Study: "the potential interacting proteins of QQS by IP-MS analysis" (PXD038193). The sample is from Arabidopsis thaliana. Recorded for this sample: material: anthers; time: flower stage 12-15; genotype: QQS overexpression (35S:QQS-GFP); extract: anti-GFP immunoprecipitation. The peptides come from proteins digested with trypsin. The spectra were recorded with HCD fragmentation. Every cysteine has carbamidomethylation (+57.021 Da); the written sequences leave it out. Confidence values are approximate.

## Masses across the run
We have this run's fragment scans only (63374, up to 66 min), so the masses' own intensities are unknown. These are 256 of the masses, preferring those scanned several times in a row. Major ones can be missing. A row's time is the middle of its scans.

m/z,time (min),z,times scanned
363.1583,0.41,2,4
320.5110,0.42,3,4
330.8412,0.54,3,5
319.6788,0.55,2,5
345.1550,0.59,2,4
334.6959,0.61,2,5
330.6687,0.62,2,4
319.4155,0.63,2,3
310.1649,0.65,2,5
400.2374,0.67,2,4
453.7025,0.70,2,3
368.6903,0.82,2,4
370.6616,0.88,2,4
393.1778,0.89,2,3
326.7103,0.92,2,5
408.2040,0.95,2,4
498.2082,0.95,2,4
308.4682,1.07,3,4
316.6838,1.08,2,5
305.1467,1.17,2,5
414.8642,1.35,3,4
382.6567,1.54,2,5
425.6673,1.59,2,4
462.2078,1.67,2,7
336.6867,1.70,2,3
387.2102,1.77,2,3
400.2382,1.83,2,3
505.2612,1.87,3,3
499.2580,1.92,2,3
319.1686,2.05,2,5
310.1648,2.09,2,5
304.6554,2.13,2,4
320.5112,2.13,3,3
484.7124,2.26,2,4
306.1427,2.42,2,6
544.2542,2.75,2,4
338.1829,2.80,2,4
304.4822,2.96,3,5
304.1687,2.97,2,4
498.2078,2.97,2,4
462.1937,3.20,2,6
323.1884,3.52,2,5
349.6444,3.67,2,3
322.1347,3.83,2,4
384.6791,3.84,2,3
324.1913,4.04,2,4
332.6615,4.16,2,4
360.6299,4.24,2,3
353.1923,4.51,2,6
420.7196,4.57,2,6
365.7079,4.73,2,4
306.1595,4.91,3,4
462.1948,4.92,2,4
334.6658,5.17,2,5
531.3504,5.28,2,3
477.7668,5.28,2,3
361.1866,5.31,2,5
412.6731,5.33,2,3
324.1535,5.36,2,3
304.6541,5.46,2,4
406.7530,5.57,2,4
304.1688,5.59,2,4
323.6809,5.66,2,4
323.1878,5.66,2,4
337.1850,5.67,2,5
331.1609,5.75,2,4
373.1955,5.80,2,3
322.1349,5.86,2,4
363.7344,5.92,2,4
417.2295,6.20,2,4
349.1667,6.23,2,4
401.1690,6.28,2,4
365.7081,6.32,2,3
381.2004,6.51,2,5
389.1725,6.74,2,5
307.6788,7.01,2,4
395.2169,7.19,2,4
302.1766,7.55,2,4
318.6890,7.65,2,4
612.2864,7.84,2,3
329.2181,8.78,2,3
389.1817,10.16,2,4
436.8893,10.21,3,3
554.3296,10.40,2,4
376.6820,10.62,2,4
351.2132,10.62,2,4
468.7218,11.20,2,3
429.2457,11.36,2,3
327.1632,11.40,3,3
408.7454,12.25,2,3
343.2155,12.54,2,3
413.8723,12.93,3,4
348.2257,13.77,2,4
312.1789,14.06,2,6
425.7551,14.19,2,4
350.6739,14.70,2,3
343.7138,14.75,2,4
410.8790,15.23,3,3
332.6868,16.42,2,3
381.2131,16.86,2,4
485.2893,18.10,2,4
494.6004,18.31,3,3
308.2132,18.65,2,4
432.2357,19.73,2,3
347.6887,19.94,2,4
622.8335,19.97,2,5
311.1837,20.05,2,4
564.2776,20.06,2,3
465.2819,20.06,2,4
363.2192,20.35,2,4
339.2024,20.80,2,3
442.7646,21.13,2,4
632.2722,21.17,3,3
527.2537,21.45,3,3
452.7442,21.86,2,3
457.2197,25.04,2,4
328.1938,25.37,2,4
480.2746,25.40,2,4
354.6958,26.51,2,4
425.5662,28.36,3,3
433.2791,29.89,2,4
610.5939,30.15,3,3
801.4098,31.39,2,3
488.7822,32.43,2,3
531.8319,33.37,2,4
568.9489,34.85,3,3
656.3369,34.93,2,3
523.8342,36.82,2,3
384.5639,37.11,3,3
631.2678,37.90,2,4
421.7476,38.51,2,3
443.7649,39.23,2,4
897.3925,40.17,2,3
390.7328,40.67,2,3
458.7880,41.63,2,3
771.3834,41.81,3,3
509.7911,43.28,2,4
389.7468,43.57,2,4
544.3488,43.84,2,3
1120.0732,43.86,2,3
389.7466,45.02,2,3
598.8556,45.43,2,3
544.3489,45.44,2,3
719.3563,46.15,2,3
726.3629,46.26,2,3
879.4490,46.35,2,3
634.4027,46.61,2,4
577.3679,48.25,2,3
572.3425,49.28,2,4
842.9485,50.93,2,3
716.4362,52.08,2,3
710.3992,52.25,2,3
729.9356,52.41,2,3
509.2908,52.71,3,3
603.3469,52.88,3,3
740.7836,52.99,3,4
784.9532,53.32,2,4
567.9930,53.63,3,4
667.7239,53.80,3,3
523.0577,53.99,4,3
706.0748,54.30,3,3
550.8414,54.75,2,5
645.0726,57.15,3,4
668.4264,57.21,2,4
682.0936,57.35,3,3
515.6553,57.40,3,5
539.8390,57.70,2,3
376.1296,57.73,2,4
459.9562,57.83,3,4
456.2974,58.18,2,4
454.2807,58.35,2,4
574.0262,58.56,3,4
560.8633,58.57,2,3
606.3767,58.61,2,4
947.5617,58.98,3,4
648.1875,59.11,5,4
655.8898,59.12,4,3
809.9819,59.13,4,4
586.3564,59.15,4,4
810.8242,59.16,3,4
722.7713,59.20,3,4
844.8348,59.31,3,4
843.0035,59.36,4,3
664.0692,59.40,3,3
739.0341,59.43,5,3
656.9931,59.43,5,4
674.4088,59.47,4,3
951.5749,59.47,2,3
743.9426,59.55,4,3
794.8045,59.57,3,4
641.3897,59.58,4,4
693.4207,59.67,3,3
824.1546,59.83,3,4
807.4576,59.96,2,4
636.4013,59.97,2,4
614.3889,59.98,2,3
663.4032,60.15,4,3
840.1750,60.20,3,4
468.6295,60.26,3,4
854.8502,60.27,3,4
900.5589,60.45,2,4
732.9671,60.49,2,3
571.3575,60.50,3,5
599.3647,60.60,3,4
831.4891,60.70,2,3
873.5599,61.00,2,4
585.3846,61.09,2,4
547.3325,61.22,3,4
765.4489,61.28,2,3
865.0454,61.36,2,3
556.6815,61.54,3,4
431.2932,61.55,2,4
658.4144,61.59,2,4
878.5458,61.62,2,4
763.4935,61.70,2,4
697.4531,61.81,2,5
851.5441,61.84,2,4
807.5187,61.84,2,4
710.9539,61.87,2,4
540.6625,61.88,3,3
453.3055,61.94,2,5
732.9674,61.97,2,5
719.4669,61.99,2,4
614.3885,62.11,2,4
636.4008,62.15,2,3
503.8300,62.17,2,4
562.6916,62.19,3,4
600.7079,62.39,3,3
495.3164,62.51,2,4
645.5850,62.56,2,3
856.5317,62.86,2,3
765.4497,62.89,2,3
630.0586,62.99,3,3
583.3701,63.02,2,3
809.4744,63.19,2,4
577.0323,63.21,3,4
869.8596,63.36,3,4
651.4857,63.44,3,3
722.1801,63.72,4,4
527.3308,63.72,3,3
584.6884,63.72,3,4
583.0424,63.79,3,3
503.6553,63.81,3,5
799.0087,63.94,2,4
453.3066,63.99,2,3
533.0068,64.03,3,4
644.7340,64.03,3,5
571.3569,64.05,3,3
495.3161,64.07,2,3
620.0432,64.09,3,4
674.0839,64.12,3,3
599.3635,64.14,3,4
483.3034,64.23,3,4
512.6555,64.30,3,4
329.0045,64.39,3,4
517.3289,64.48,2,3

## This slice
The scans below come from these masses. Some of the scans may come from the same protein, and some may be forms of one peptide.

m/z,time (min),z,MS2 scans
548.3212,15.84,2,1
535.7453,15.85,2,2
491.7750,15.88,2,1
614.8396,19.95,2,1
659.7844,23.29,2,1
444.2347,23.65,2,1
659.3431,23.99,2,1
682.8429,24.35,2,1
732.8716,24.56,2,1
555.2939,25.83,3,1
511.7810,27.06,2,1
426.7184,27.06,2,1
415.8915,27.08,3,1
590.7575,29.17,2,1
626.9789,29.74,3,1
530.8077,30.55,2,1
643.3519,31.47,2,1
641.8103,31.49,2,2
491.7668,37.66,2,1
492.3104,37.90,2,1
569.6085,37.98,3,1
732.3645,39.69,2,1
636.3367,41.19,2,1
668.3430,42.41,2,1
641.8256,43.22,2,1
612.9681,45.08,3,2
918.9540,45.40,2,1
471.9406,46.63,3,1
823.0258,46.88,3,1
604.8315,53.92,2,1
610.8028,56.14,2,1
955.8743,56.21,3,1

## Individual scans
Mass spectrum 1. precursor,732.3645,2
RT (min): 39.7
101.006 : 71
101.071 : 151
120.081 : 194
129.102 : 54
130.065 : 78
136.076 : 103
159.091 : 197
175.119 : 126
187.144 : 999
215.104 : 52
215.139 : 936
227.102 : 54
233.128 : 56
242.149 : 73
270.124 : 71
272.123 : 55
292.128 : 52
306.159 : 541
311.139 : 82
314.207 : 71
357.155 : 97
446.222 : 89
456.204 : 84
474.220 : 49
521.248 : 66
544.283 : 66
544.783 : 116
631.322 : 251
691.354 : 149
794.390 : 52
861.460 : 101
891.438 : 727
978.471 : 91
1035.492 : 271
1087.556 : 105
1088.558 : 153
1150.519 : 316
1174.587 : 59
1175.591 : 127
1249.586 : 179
Assignments: 136.08 = imm(Y), 175.12 = y1, 187.14 = a2, 215.10 = int(VD), 215.14 = b2, 272.12 = int(VDG), 306.16 = y2, 314.21 = b3, 446.22 = y7²⁺, 631.32 = y5, 794.39 = y6, 891.44 = y7, 978.47 = y8, 1035.49 = y9, 1150.52 = y10, 1249.59 = y11
Candidate peptides: {"TLVDGSPYPLDMR": "firm, 99%"}
Protein: ATP-citrate synthase alpha chain protein 1 (ACLA-1, Q9SGY2)

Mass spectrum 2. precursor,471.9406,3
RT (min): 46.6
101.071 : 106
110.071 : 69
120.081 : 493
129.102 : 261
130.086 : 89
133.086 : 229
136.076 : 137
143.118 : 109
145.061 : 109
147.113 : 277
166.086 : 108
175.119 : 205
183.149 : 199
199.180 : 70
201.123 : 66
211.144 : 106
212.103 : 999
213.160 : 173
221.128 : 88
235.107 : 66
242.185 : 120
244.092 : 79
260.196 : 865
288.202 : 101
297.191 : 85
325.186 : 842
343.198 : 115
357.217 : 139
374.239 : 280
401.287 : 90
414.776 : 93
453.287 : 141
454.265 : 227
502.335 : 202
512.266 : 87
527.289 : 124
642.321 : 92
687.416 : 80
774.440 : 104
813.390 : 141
Assignments: 101.07 = a1, 175.12 = y1, 244.09 = b2, 288.20 = y2, 401.29 = y3, 502.34 = y4, 687.42 = y6, 774.44 = y7
Candidate peptides: {"QDIIGLSGQTLLR": "good, 90%"}
Protein: hypothetical protein (AXX17_At3g07450, A0A384LA38)

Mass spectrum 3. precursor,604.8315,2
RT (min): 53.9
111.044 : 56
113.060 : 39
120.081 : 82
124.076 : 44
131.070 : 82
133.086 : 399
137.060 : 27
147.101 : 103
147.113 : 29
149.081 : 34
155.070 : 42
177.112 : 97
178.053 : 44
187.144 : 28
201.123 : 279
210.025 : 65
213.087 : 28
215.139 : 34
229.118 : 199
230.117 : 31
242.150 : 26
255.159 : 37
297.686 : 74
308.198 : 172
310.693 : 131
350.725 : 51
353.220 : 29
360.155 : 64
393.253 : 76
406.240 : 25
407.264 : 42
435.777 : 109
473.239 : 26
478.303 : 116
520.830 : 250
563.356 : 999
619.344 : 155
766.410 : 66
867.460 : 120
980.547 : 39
Assignments: 120.08 = imm(F), 147.11 = y1, 201.12 = a2, 229.12 = b2, 360.16 = int(FPD), 407.26 = y3, 473.24 = int(PDFL), 619.34 = y5, 766.41 = y6, 867.46 = y7, 980.55 = y8
Candidate peptides: {"DLITFPDFLK": "firm, 99%"}
Protein: Aldehyde oxidase 4 (AAO4, Q7G191)

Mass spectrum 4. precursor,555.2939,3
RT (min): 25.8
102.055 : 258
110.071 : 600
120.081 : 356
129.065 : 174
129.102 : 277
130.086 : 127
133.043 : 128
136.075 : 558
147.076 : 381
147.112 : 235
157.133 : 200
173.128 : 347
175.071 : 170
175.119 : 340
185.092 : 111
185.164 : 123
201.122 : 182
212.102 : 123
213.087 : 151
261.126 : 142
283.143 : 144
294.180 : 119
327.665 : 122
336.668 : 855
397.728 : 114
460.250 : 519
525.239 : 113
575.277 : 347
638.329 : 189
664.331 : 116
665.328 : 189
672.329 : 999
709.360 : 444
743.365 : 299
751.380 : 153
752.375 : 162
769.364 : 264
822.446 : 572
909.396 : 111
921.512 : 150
Assignments: 110.07 = imm(H), 175.12 = y1, 185.09 = int(SP), 212.10 = b3-H2O, 213.09 = int(PD), 327.67 = y6-H2O²⁺, 336.67 = y6²⁺, 460.25 = y4, 525.24 = b6, 575.28 = y5, 638.33 = b7, 672.33 = y6, 709.36 = b8, 743.37 = y7, 822.45 = b9, 921.51 = b10
Candidate peptides: {"AASTHGIALVAPDTSPR": "good, 90%"}
Protein: S-formylglutathione hydrolase (SFGH, Q8LAS8)

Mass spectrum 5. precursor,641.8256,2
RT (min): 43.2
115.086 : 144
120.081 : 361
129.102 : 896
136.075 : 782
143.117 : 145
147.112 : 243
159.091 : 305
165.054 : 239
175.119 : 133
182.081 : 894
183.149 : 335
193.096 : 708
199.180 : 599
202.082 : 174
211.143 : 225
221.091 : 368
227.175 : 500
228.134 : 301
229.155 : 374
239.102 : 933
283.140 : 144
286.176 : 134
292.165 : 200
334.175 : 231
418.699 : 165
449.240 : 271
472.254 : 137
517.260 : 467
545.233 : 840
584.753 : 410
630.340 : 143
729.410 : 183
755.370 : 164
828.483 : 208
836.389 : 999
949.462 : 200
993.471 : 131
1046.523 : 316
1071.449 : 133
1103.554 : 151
Assignments: 129.10 = y1-H2O, 136.08 = imm(Y), 147.11 = y1, 193.10 = a2, 221.09 = b2, 334.18 = b3, 949.46 = y8
Candidate peptides: {"GYLLCVIDDSK": "good, 90%"}
Protein: Vacuolar protein-sorting-associated protein 11 homolog (VPS11, Q9SJ40)

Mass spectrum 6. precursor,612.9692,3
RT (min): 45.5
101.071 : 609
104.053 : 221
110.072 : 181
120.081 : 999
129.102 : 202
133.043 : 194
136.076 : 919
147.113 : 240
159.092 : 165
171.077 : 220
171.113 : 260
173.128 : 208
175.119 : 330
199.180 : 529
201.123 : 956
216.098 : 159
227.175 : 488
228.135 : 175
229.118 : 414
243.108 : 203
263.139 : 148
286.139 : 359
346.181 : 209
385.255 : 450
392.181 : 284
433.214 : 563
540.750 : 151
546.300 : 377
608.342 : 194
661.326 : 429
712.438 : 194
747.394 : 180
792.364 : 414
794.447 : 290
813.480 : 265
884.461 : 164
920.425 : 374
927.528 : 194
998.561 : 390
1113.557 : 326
Assignments: 101.07 = imm(Q), 104.05 = imm(M), 136.08 = imm(Y), 171.11 = int(AV), 175.12 = y1, 201.12 = a2, 228.14 = int(IN), 229.12 = b2, 243.11 = int(NQ), 346.18 = y3, 392.18 = b3, 433.21 = y4, 546.30 = y5, 661.33 = y6, 792.36 = y7, 920.43 = y8
Candidate peptides: {"DLYINQAVQMDISGNR": "firm, 99%"}
Protein: Small ribosomal subunit protein eS7y (RPS7B, Q9M885)
Probably mixed in: LLASQVLDPLR, charge 2, m/z 612.87; its peaks: 227.18 = b2, 385.26 = y3, 712.44 = y6, 927.53 = y8, 998.56 = y9

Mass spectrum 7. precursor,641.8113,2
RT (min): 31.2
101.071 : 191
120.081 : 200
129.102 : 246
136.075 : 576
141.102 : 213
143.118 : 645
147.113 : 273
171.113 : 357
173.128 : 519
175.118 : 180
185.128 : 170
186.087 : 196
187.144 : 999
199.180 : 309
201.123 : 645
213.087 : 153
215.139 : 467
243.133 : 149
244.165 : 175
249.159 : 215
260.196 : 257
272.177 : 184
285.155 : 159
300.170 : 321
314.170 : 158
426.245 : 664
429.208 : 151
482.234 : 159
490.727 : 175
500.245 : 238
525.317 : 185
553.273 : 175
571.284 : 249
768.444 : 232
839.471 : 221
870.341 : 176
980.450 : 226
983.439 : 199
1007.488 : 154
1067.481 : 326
Assignments: 136.08 = imm(Y), 175.12 = y1, 187.14 = a2, 215.14 = b2, 490.73 = y8²⁺, 980.45 = y8, 1067.48 = y9
Candidate peptides: {"TISPDMYEGIR at M+1": "tentative, 40%"}
Protein: 3-hydroxyisobutyryl-CoA hydrolase-like protein 5 (At1g06550, Q9SHJ8), if the peptide is right

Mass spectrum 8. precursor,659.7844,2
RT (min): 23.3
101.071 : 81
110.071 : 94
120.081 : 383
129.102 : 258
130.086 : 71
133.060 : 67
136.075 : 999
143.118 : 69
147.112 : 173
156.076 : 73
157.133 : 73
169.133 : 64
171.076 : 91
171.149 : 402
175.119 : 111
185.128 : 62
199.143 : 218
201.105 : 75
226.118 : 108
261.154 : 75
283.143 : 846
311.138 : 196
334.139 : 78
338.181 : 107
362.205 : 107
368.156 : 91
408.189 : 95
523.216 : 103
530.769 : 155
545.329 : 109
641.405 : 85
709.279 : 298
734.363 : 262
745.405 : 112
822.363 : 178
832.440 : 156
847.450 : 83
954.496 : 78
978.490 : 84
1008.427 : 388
Assignments: 120.08 = imm(F), 129.10 = y1-H2O, 130.09 = y1-NH3, 136.08 = imm(Y), 147.11 = y1, 283.14 = a2, 311.14 = b2, 334.14 = int(FGE), 368.16 = b3, 408.19 = y3, 523.22 = y4, 709.28 = y6, 822.36 = y7, 1008.43 = y9
Candidate peptides: {"YFGEIGEDCTK": "firm, 99%"}
Protein: Vacuolar protein-sorting-associated protein 11 homolog (VPS11, Q9SJ40)

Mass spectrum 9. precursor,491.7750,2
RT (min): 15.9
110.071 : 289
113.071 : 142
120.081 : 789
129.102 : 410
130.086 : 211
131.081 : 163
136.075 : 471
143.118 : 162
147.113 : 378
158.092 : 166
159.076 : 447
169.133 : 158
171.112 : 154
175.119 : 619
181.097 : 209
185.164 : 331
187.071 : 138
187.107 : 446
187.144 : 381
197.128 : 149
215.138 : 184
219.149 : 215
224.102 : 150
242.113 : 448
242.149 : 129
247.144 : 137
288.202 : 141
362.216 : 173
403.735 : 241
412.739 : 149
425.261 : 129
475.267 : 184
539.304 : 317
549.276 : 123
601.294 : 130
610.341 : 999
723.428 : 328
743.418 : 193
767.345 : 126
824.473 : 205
Assignments: 110.07 = imm(H), 131.08 = a2, 158.09 = y1-NH3, 159.08 = b2, 175.12 = y1, 187.14 = int(TI-CO), 197.13 = int(TI-H2O), 215.14 = int(TI), 242.11 = b3-H2O, 288.20 = y2, 362.22 = y6²⁺, 403.74 = y7-H2O²⁺, 412.74 = y7²⁺, 425.26 = y3, 539.30 = y4, 610.34 = y5, 723.43 = y6, 824.47 = y7
Candidate peptides: {"ASTIANHIR": "firm, 99%"}
Protein: Large ribosomal subunit protein uL13c (RPL13, Q9SYL9)

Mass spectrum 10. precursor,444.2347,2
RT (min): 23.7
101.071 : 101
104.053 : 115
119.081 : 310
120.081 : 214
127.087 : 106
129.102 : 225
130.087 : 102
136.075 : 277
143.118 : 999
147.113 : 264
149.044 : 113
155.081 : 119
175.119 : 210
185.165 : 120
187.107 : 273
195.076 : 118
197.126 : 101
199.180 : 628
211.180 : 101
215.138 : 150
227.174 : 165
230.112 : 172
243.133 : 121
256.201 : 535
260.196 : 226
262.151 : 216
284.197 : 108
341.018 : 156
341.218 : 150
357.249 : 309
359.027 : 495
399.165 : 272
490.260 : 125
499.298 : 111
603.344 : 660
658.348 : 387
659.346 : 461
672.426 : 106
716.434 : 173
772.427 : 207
Assignments: 101.07 = imm(Q), 129.10 = y1-H2O, 130.09 = y1-NH3, 147.11 = y1, 230.11 = b2, 260.20 = y2, 658.35 = y5
Candidate peptides: {"TQPWDIK": "good, 90%"}
Protein: Large ribosomal subunit protein cL38 (PSRP6, Q9FKP0)

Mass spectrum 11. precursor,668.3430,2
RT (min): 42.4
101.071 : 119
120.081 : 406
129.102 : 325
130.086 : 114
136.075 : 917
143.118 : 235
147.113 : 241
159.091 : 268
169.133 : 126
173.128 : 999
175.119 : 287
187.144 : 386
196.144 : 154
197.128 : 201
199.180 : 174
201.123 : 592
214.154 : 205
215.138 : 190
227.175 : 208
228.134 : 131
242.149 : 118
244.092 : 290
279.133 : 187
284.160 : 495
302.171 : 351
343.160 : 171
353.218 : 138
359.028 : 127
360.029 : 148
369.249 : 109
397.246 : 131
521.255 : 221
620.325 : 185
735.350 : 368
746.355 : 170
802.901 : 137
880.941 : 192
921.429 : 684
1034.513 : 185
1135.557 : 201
Assignments: 129.10 = y1-H2O, 130.09 = y1-NH3, 147.11 = y1, 159.09 = imm(W), 173.13 = a2, 187.14 = int(LT-CO), 197.13 = int(LT-H2O), 201.12 = b2, 215.14 = int(LT), 284.16 = b3-H2O, 302.17 = b3, 397.25 = b4-H2O, 521.26 = y5, 620.33 = y6, 735.35 = y7, 921.43 = y8, 1034.51 = y9, 1135.56 = y10
Candidate peptides: {"SLTLWDVSTGEK": "firm, 99%"}
Protein: Protein RBL (RBL, Q5E915)

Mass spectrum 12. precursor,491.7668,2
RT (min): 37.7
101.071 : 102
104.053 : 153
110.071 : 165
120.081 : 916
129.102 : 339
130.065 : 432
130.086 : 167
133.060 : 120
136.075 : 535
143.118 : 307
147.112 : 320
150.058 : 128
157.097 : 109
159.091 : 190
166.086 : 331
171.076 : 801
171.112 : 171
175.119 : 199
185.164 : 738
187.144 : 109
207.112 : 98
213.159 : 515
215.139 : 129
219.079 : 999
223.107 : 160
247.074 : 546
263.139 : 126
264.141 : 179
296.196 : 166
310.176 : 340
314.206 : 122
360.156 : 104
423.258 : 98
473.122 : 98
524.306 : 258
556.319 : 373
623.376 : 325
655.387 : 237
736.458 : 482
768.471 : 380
Assignments: 104.05 = imm(M), 129.10 = y1-H2O, 130.09 = y1-NH3, 136.08 = imm(Y), 147.11 = y1, 219.08 = a2, 247.07 = b2, 296.20 = int(LVT-H2O), 310.18 = y2, 314.21 = int(LVT), 360.16 = b3, 423.26 = y3, 524.31 = y4, 623.38 = y5, 736.46 = y6
Candidate peptides: {"DMLVTLYK": "firm, 99%"}
Protein: Guanine nucleotide-binding protein-like NSN1 (NSN1, Q9M8Z5)

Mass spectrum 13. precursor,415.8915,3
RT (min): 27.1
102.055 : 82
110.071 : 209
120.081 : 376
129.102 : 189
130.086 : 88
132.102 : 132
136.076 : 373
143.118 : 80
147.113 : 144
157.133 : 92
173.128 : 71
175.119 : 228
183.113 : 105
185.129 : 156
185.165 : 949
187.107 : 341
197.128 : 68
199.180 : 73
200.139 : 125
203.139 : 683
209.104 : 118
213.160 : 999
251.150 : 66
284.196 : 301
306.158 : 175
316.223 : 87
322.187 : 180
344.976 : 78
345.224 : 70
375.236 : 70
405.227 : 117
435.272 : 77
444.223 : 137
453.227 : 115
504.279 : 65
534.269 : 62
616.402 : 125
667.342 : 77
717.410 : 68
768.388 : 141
Assignments: 102.06 = imm(E), 110.07 = imm(H), 136.08 = imm(Y), 175.12 = y1, 200.14 = a2, 375.24 = y3, 444.22 = y7-H2O²⁺, 453.23 = y7²⁺, 504.28 = y4, 667.34 = y5, 768.39 = y6
Candidate peptides: {"INLHTYESLR": "firm, 99%"}
Protein: Aldehyde oxidase 4 (AAO4, Q7G191)

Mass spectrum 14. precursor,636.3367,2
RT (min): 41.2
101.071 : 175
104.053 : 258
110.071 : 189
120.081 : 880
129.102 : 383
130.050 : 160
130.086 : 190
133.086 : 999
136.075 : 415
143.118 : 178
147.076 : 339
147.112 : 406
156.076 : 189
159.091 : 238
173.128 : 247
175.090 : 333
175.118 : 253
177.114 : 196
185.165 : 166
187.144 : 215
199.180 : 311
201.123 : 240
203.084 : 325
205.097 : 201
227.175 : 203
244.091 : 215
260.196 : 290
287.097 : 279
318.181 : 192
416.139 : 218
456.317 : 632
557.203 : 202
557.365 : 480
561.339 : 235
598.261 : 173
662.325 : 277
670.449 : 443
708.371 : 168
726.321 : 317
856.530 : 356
Assignments: 129.10 = y1-H2O, 130.09 = y1-NH3, 147.11 = y1, 159.09 = imm(W), 260.20 = y2, 287.10 = b3, 416.14 = b4, 456.32 = y4, 557.37 = y5, 670.45 = y6, 856.53 = y7
Candidate peptides: {"DGNEWITPVIK": "firm, 99%"}
Protein: 3-hydroxyisobutyryl-CoA hydrolase-like protein 5 (At1g06550, Q9SHJ8)

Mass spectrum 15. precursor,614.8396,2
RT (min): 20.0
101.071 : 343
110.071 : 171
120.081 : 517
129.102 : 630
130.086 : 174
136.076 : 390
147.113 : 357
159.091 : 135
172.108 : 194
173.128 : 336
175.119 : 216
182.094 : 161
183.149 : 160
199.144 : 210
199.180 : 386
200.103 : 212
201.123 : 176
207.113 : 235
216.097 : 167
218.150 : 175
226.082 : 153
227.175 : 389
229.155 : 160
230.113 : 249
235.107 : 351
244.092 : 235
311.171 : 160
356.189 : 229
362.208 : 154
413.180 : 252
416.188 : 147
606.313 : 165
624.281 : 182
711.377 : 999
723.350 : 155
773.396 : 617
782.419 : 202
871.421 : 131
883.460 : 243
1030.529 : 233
Assignments: 101.07 = imm(Q), 129.10 = y1-H2O, 130.09 = y1-NH3, 147.11 = y1, 199.18 = a2, 227.18 = b2, 773.40 = y7
Candidate peptides: {"LLTQPACIQGK": "good, 90%"}
Protein: ISWI chromatin-remodeling complex ATPase CHR17 (CHR17, F4JY24)

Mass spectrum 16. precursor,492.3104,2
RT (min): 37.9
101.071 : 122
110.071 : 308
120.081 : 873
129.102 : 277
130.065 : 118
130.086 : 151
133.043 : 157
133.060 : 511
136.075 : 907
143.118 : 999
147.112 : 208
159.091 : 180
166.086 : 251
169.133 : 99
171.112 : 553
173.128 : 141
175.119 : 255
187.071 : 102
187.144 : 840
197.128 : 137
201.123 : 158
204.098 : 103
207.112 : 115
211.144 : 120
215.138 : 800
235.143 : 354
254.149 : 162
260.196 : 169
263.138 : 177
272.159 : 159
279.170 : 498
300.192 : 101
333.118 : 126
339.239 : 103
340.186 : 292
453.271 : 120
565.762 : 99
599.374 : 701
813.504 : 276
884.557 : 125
Assignments: 129.10 = y1-H2O, 130.09 = y1-NH3, 143.12 = a2, 147.11 = y1, 171.11 = b2, 254.15 = b3-H2O, 260.20 = y2, 272.16 = b3, 300.19 = y5²⁺, 340.19 = int(PLE), 453.27 = int(LPLE), 599.37 = y5, 813.50 = y7
Candidate peptides: {"VATLPLEIK": "firm, 99%"}
Protein: ATP-citrate synthase alpha chain protein 1 (ACLA-1, Q9SGY2) (or a close relative)

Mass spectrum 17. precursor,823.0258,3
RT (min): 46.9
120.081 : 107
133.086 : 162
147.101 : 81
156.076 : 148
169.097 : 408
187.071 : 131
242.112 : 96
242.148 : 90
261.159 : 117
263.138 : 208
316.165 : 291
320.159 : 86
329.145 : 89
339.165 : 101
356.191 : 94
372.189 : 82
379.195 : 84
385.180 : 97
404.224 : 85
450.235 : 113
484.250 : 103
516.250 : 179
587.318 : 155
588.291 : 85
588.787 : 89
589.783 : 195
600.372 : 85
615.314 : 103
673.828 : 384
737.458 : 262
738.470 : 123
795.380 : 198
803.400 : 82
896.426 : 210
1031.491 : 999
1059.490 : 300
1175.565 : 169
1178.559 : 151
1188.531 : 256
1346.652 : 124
Assignments: -
Candidate peptides: no confident match

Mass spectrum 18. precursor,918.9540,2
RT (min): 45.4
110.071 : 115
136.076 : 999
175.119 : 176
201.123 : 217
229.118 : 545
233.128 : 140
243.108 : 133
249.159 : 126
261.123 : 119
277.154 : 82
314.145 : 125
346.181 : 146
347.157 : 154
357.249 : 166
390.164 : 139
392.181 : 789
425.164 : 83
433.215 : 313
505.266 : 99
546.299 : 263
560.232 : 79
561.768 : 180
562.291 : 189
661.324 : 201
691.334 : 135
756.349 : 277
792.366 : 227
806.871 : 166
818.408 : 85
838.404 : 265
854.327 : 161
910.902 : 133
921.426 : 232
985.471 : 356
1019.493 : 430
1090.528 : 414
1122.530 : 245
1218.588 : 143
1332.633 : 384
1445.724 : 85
Same neutral mass as scan 6, at another charge and at about the same time. Shared peaks include that scan's b2, b3, y1, y3, y4, y5, y6 and y7.
Assignments: 136.08 = imm(Y), 175.12 = y1, 201.12 = a2, 229.12 = b2, 243.11 = int(NQ), 249.16 = int(LY-CO), 277.15 = int(LY), 314.15 = int(NQA), 346.18 = y3, 392.18 = b3, 433.22 = y4, 505.27 = b4, 546.30 = y5, 661.32 = y6, 792.37 = y7, 818.41 = b7, 1019.49 = y9, 1090.53 = y10, 1218.59 = y11, 1332.63 = y12, 1445.72 = y13
Candidate peptides: {"DLYINQAVQMDISGNR": "firm, 99%"}
Protein: Small ribosomal subunit protein eS7y (RPS7B, Q9M885)

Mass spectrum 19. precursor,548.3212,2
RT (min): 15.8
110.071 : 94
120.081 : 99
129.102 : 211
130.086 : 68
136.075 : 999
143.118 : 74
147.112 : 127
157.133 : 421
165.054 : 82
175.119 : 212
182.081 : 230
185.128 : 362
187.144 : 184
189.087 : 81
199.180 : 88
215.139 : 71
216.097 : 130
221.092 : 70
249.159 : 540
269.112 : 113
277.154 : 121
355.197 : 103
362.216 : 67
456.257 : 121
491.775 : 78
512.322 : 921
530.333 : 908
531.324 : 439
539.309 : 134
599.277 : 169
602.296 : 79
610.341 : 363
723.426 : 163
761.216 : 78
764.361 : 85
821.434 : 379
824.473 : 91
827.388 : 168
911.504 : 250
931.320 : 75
Relative to scan 9, this peptide measures about 113.09 Da heavier. Recurring here: scan 9's y1, y4, y5, y6, y6²⁺ and y7.
Assignments: 110.07 = imm(H), 157.13 = a2, 175.12 = y1, 185.13 = b2, 355.20 = b4-H2O, 362.22 = y6²⁺, 456.26 = y8²⁺, 491.78 = y9²⁺, 539.31 = y4, 610.34 = y5, 723.43 = y6, 824.47 = y7, 911.50 = y8
Candidate peptides: {"LASTIANHIR": "good, 90%"}
Protein: Large ribosomal subunit protein uL13c (RPL13, Q9SYL9)

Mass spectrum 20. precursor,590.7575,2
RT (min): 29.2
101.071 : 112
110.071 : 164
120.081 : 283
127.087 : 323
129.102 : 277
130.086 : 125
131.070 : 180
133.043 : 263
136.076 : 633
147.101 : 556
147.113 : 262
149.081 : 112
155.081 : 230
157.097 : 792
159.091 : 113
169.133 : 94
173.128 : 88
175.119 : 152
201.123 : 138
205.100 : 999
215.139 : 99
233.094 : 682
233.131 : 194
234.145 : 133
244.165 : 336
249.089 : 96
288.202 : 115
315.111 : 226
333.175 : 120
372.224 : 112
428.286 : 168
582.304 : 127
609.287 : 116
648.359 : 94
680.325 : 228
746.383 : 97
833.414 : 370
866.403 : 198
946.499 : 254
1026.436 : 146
Assignments: 120.08 = imm(F), 127.09 = a2, 129.10 = y1-H2O, 130.09 = y1-NH3, 133.04 = imm(C(cam)), 147.11 = y1, 155.08 = b2, 159.09 = imm(W), 315.11 = b3, 333.18 = y3, 609.29 = y5, 680.33 = y6, 866.40 = y7, 1026.44 = y8
Candidate peptides: {"GPCWAFEGEK": "firm, 99%"}
Protein: Vacuolar protein-sorting-associated protein 11 homolog (VPS11, Q9SJ40)
Probably mixed in: TMISTSWGAPK, charge 2, m/z 589.80; its peaks: 233.09 = b2, 244.17 = y2, 372.22 = y4, 746.38 = y7, 833.41 = y8, 946.50 = y9

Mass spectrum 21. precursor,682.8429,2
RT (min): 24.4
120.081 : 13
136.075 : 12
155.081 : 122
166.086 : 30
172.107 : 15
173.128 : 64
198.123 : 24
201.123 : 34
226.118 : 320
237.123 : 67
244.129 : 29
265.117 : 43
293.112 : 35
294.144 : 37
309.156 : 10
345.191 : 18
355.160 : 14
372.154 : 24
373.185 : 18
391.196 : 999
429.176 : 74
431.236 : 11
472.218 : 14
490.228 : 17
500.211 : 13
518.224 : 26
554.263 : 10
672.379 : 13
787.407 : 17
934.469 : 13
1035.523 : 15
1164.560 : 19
Assignments: 120.08 = imm(F), 173.13 = a2, 201.12 = b2, 431.24 = y3, 672.38 = y5, 787.41 = y6, 1035.52 = y8, 1164.56 = y9
Candidate peptides: {"TVETFDQLQQR": "good, 90%"}
Protein: Large ribosomal subunit protein uL13c (RPL13, Q9SYL9)

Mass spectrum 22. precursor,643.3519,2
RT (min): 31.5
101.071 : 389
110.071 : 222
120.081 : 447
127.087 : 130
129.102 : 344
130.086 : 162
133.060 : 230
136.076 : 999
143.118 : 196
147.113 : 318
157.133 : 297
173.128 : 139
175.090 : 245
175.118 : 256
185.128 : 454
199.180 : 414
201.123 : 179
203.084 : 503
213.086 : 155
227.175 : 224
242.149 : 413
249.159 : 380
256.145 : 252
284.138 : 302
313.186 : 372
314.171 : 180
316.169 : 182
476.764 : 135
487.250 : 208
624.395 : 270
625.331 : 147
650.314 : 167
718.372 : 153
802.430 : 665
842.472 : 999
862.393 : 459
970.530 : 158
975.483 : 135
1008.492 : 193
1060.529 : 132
Assignments: 101.07 = imm(Q), 175.09 = a2, 175.12 = y1, 203.08 = b2, 316.17 = b3, 476.76 = y9-H2O²⁺, 842.47 = y8, 970.53 = y9
Candidate peptides: {"AMIQPALVTEGR": "good, 90%"}
Protein: Aspartate aminotransferase (AT9943_LOCUS19581, A0A7G2FAU0)

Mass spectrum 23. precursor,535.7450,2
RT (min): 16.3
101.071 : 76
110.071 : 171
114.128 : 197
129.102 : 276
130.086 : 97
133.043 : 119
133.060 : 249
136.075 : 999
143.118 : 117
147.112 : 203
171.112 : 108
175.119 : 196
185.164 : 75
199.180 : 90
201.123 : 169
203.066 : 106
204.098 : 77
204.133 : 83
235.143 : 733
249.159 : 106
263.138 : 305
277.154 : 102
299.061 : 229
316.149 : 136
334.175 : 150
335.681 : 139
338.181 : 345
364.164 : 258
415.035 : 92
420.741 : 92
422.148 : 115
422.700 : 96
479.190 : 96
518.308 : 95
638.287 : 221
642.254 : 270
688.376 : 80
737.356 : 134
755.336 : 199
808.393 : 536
Assignments: 129.10 = y1-H2O, 130.09 = y1-NH3, 133.04 = imm(C(cam)), 136.08 = imm(Y), 147.11 = y1, 203.07 = b2, 204.13 = y2, 316.15 = b3, 364.16 = y3, 479.19 = y4, 642.25 = y5, 755.34 = y6
Candidate peptides: {"SDIIYDCGK": "firm, 99%"}
Protein: Aldehyde oxidase 4 (AAO4, Q7G191) (or a close relative)

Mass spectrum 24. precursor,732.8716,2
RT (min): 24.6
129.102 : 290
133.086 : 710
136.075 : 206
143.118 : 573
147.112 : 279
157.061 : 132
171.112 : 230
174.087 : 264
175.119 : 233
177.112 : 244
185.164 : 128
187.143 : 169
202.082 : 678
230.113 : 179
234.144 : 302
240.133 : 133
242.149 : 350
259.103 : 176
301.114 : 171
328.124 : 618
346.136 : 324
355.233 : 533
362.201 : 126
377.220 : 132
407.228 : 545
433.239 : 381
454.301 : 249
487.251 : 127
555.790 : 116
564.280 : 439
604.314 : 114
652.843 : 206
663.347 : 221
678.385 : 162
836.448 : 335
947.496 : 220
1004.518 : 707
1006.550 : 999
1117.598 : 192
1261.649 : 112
Assignments: 129.10 = y1-H2O, 143.12 = int(IG-CO), 147.11 = y1, 171.11 = int(IG), 174.09 = a2, 202.08 = b2, 234.14 = y2, 259.10 = b3, 328.12 = b4-H2O, 346.14 = b4, 362.20 = y3, 433.24 = y4, 564.28 = y5, 663.35 = y6, 947.50 = y9, 1004.52 = y10, 1117.60 = y11, 1261.65 = y13
Candidate peptides: {"NSGSIGGNLVMAQSK at M+2": "firm, 99%"}
Protein: Aldehyde oxidase 4 (AAO4, Q7G191)

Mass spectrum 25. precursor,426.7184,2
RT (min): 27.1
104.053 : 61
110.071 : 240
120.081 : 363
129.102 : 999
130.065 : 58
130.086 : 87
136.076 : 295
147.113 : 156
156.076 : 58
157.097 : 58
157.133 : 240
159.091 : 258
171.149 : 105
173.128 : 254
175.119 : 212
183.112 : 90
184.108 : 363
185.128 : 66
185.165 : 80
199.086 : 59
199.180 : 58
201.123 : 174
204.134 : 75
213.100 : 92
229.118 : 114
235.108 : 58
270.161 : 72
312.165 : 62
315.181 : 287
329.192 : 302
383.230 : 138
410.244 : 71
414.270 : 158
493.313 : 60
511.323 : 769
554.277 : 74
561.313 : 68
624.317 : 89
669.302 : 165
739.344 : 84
Assignments: 104.05 = imm(M), 120.08 = imm(F), 129.10 = y1-H2O, 130.09 = y1-NH3, 147.11 = y1, 201.12 = a2, 229.12 = b2, 624.32 = y6, 739.34 = y7
Candidate peptides: {"LDFGAAMK": "good, 90%"}
Protein: Aspartate aminotransferase (AT9943_LOCUS19581, A0A7G2FAU0)

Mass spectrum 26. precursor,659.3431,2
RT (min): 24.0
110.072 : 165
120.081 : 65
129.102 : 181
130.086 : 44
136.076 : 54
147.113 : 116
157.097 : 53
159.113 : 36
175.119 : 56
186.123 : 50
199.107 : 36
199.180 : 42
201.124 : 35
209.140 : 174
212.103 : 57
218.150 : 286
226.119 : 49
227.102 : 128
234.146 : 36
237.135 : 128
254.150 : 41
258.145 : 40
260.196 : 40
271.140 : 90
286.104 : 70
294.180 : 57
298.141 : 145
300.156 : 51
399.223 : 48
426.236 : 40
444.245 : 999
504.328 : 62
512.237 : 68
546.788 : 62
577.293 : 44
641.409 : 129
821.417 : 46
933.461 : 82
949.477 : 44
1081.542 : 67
Assignments: 110.07 = imm(H), 129.10 = y1-H2O, 130.09 = y1-NH3, 136.08 = imm(Y), 147.11 = y1, 209.14 = a2, 237.14 = b2, 258.15 = y2-H2O, 1081.54 = y9
Candidate peptides: {"HVSVLYDVEEK": "speculative, 35%"}
Protein: Outer envelope pore protein 37, chloroplastic (OEP37, O80565), if the peptide is right

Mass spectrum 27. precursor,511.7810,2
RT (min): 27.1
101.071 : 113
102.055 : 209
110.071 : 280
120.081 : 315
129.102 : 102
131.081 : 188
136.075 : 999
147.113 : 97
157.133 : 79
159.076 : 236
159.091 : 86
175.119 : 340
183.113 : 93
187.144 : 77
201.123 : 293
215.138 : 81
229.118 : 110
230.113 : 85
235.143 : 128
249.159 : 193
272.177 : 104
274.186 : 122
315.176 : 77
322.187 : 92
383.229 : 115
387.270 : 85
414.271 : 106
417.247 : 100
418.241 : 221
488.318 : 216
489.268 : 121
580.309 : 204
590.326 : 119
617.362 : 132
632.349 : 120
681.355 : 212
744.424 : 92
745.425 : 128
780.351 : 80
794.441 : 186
Assignments: 102.06 = a1, 136.08 = imm(Y), 175.12 = y1, 201.12 = a2, 229.12 = b2, 417.25 = y3, 580.31 = y4, 681.36 = y5, 794.44 = y6
Candidate peptides: {"EVLTYIER": "firm, 99%"}
Protein: Vacuolar protein-sorting-associated protein 11 homolog (VPS11, Q9SJ40)

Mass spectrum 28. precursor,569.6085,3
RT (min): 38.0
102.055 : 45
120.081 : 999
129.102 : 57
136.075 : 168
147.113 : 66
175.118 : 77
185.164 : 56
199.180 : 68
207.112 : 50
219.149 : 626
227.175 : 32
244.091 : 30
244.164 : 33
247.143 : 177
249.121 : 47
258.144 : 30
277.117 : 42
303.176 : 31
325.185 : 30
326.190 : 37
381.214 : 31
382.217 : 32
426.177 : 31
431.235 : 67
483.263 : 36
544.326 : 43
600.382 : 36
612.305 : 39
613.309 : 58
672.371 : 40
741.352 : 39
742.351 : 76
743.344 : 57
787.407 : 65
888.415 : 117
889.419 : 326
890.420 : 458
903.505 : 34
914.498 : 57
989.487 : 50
Relative to scan 21, this peptide measures about 342.13 Da heavier. Recurring here: scan 21's y3, y5 and y6.
Assignments: 102.06 = imm(E), 120.08 = imm(F), 175.12 = y1, 303.18 = y2, 426.18 = b5-H2O, 431.24 = y3, 544.33 = y4, 672.37 = y5, 787.41 = y6
Candidate peptides: {"PGGMTVETFDQLQQR": "good, 85%"}
Protein: Large ribosomal subunit protein uL13c (RPL13, Q9SYL9)

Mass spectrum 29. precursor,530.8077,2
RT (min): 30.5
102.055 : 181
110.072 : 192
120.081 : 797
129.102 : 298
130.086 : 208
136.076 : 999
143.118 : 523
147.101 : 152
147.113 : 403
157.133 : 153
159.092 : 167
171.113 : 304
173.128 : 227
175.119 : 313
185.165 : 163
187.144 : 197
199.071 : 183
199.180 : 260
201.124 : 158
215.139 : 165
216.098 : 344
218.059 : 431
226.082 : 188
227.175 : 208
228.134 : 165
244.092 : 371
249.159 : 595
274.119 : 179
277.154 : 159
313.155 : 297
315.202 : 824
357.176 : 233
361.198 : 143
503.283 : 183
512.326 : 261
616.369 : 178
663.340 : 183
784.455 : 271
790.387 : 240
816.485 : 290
Assignments: 102.06 = imm(E), 129.10 = y1-H2O, 130.09 = y1-NH3, 136.08 = imm(Y), 147.11 = y1, 201.12 = y2-NH3, 249.16 = a2, 277.15 = b2, 315.20 = y3, 357.18 = int(ENL), 784.46 = y7
Candidate peptides: {"IYENLLPAK": "good, 90%"}
Protein: Protein RBL (RBL, Q5E915)

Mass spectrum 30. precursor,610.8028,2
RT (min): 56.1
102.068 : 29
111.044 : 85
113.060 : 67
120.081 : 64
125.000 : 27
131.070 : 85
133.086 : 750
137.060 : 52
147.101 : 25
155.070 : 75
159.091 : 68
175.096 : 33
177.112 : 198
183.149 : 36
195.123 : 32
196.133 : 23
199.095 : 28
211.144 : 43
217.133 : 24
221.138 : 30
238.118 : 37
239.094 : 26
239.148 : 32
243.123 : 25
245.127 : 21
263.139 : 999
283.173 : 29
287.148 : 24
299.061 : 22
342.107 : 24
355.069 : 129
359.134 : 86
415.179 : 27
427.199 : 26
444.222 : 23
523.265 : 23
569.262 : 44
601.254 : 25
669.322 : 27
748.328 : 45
Assignments: 120.08 = imm(F), 159.09 = imm(W), 245.13 = y2-H2O, 263.14 = y2, 359.13 = b3, 415.18 = int(GDIE), 601.25 = b5, 748.33 = b6
Candidate peptides: {"WGDIEFPLPF": "fair, 65%"}
Protein: ATP-citrate synthase alpha chain protein 1 (ACLA-1, Q9SGY2) (or a close relative), if the peptide is right

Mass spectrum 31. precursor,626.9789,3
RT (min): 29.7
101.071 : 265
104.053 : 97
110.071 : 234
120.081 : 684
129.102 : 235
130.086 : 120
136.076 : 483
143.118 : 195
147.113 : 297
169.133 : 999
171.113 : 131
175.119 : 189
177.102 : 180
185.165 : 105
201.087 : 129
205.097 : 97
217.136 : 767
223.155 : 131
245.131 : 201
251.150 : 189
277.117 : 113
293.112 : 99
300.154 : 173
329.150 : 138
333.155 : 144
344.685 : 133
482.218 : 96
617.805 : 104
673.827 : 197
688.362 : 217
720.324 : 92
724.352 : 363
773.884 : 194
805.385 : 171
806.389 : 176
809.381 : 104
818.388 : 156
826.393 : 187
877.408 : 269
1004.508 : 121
Assignments: 101.07 = imm(Q), 120.08 = imm(F), 175.12 = y1, 177.10 = a2, 205.10 = b2, 333.16 = b3, 673.83 = y12²⁺, 724.35 = y13²⁺, 773.88 = y14²⁺
Candidate peptides: {"GFQVTGSVCDASLRPER": "good, 90%"}
Protein: Tropinone reductase homolog At1g07440 (At1g07440, P0DKI3)

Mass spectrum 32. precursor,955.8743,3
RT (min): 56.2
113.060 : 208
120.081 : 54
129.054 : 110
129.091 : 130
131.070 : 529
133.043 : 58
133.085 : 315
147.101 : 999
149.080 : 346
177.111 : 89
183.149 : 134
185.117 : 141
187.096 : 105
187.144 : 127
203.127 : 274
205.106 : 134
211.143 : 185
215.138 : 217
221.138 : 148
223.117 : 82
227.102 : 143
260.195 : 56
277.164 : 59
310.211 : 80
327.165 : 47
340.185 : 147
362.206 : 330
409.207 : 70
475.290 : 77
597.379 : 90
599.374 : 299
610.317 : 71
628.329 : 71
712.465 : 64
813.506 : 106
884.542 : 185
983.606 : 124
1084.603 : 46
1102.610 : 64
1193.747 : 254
Against scan 16, the neutral mass is about 1881.99 Da heavier. Recurring here: that scan's y2, y5 and y7.
Assignments: 120.08 = imm(F), 133.04 = imm(C(cam)), 187.14 = a2, 215.14 = b2, 260.20 = y2, 310.21 = int(PLV), 327.17 = int(PTGA), 340.19 = int(PEI), 362.21 = b3, 475.29 = b4, 597.38 = y11²⁺, 599.37 = y5, 712.47 = y6, 813.51 = y7, 884.54 = y8, 983.61 = y9, 1084.60 = b11-H2O, 1102.61 = b11, 1193.75 = y11
Candidate peptides: {"TIFLPTGASLTPEICAPLVATLPLEIK": "good, 90%"}
Protein: ATP-citrate synthase alpha chain protein 1 (ACLA-1, Q9SGY2)

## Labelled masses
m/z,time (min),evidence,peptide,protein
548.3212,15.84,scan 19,LASTIANHIR,RPL13
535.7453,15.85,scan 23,SDIIYDCGK,AAO4 (or a close relative)
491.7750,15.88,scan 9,ASTIANHIR,RPL13
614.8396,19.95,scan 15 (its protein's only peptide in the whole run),LLTQPACIQGK,CHR17 (rests on one peptide)
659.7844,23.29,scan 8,YFGEIGEDCTK,VPS11
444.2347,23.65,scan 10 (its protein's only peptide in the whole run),TQPWDIK,PSRP6 (rests on one peptide)
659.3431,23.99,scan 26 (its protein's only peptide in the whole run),HVSVLYDVEEK (only a guess),"OEP37, if the peptide is right (rests on one peptide)"
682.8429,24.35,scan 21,TVETFDQLQQR,RPL13
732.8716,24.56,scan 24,NSGSIGGNLVMAQSK at M+2,AAO4
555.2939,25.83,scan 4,AASTHGIALVAPDTSPR,SFGH
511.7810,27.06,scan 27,EVLTYIER,VPS11
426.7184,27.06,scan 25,LDFGAAMK,Aspartate aminotransferase (A0A7G2FAU0)
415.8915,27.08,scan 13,INLHTYESLR,AAO4
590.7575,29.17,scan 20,GPCWAFEGEK,VPS11
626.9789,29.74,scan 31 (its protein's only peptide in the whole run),GFQVTGSVCDASLRPER,At1g07440 (rests on one peptide)
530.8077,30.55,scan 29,IYENLLPAK,RBL
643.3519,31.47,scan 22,AMIQPALVTEGR,Aspartate aminotransferase (A0A7G2FAU0)
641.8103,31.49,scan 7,TISPDMYEGIR at M+1 (only a guess),"At1g06550, if the peptide is right"
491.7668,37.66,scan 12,DMLVTLYK,NSN1
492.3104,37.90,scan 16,VATLPLEIK,ACLA-1 (or a close relative)
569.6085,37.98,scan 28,PGGMTVETFDQLQQR,RPL13
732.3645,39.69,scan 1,TLVDGSPYPLDMR,ACLA-1
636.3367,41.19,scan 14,DGNEWITPVIK,At1g06550
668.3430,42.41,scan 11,SLTLWDVSTGEK,RBL
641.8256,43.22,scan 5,GYLLCVIDDSK,VPS11
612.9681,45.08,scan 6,DLYINQAVQMDISGNR,RPS7B
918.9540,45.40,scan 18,DLYINQAVQMDISGNR,RPS7B
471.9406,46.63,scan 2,QDIIGLSGQTLLR,hypothetical protein (A0A384LA38)
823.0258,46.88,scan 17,unlabelled,-
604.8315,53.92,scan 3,DLITFPDFLK,AAO4
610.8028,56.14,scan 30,WGDIEFPLPF (uncertain),"ACLA-1 (or a close relative), if the peptide is right"
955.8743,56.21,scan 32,TIFLPTGASLTPEICAPLVATLPLEIK,ACLA-1

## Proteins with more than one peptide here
- Scans 1, 16 and 32: 3 peptides of ATP-citrate synthase alpha chain protein 1 (ACLA-1, Q9SGY2). These scans cover residues 149-175 and 203-215 of its 423 residues. 1 of the peptides could also come from a close relative. Scan 30 may belong here too.
- Scans 3, 13, 23 and 24: 4 peptides of Aldehyde oxidase 4 (AAO4, Q7G191). These scans cover residues 206-215, 339-353, 947-956 and 1180-1188 of its 1337 residues. 1 of the peptides could also come from a close relative.
- Scans 5, 8, 20 and 27: 4 peptides of Vacuolar protein-sorting-associated protein 11 homolog (VPS11, Q9SJ40). These scans cover residues 252-261, 269-279, 746-756 and 760-767 of its 932 residues.
- Scans 9, 19, 21 and 28: 4 peptides of Large ribosomal subunit protein uL13c (RPL13, Q9SYL9). These scans cover residues 118-127 and 171-185 of its 241 residues.
- Scans 11 and 29: 2 peptides of Protein RBL (RBL, Q5E915). These scans cover residues 90-101 and 242-250 of its 547 residues.
- Scans 22 and 25: 2 peptides of Aspartate aminotransferase (AT9943_LOCUS19581, A0A7G2FAU0). These scans cover residues 240-251 and 298-305 of its 742 residues.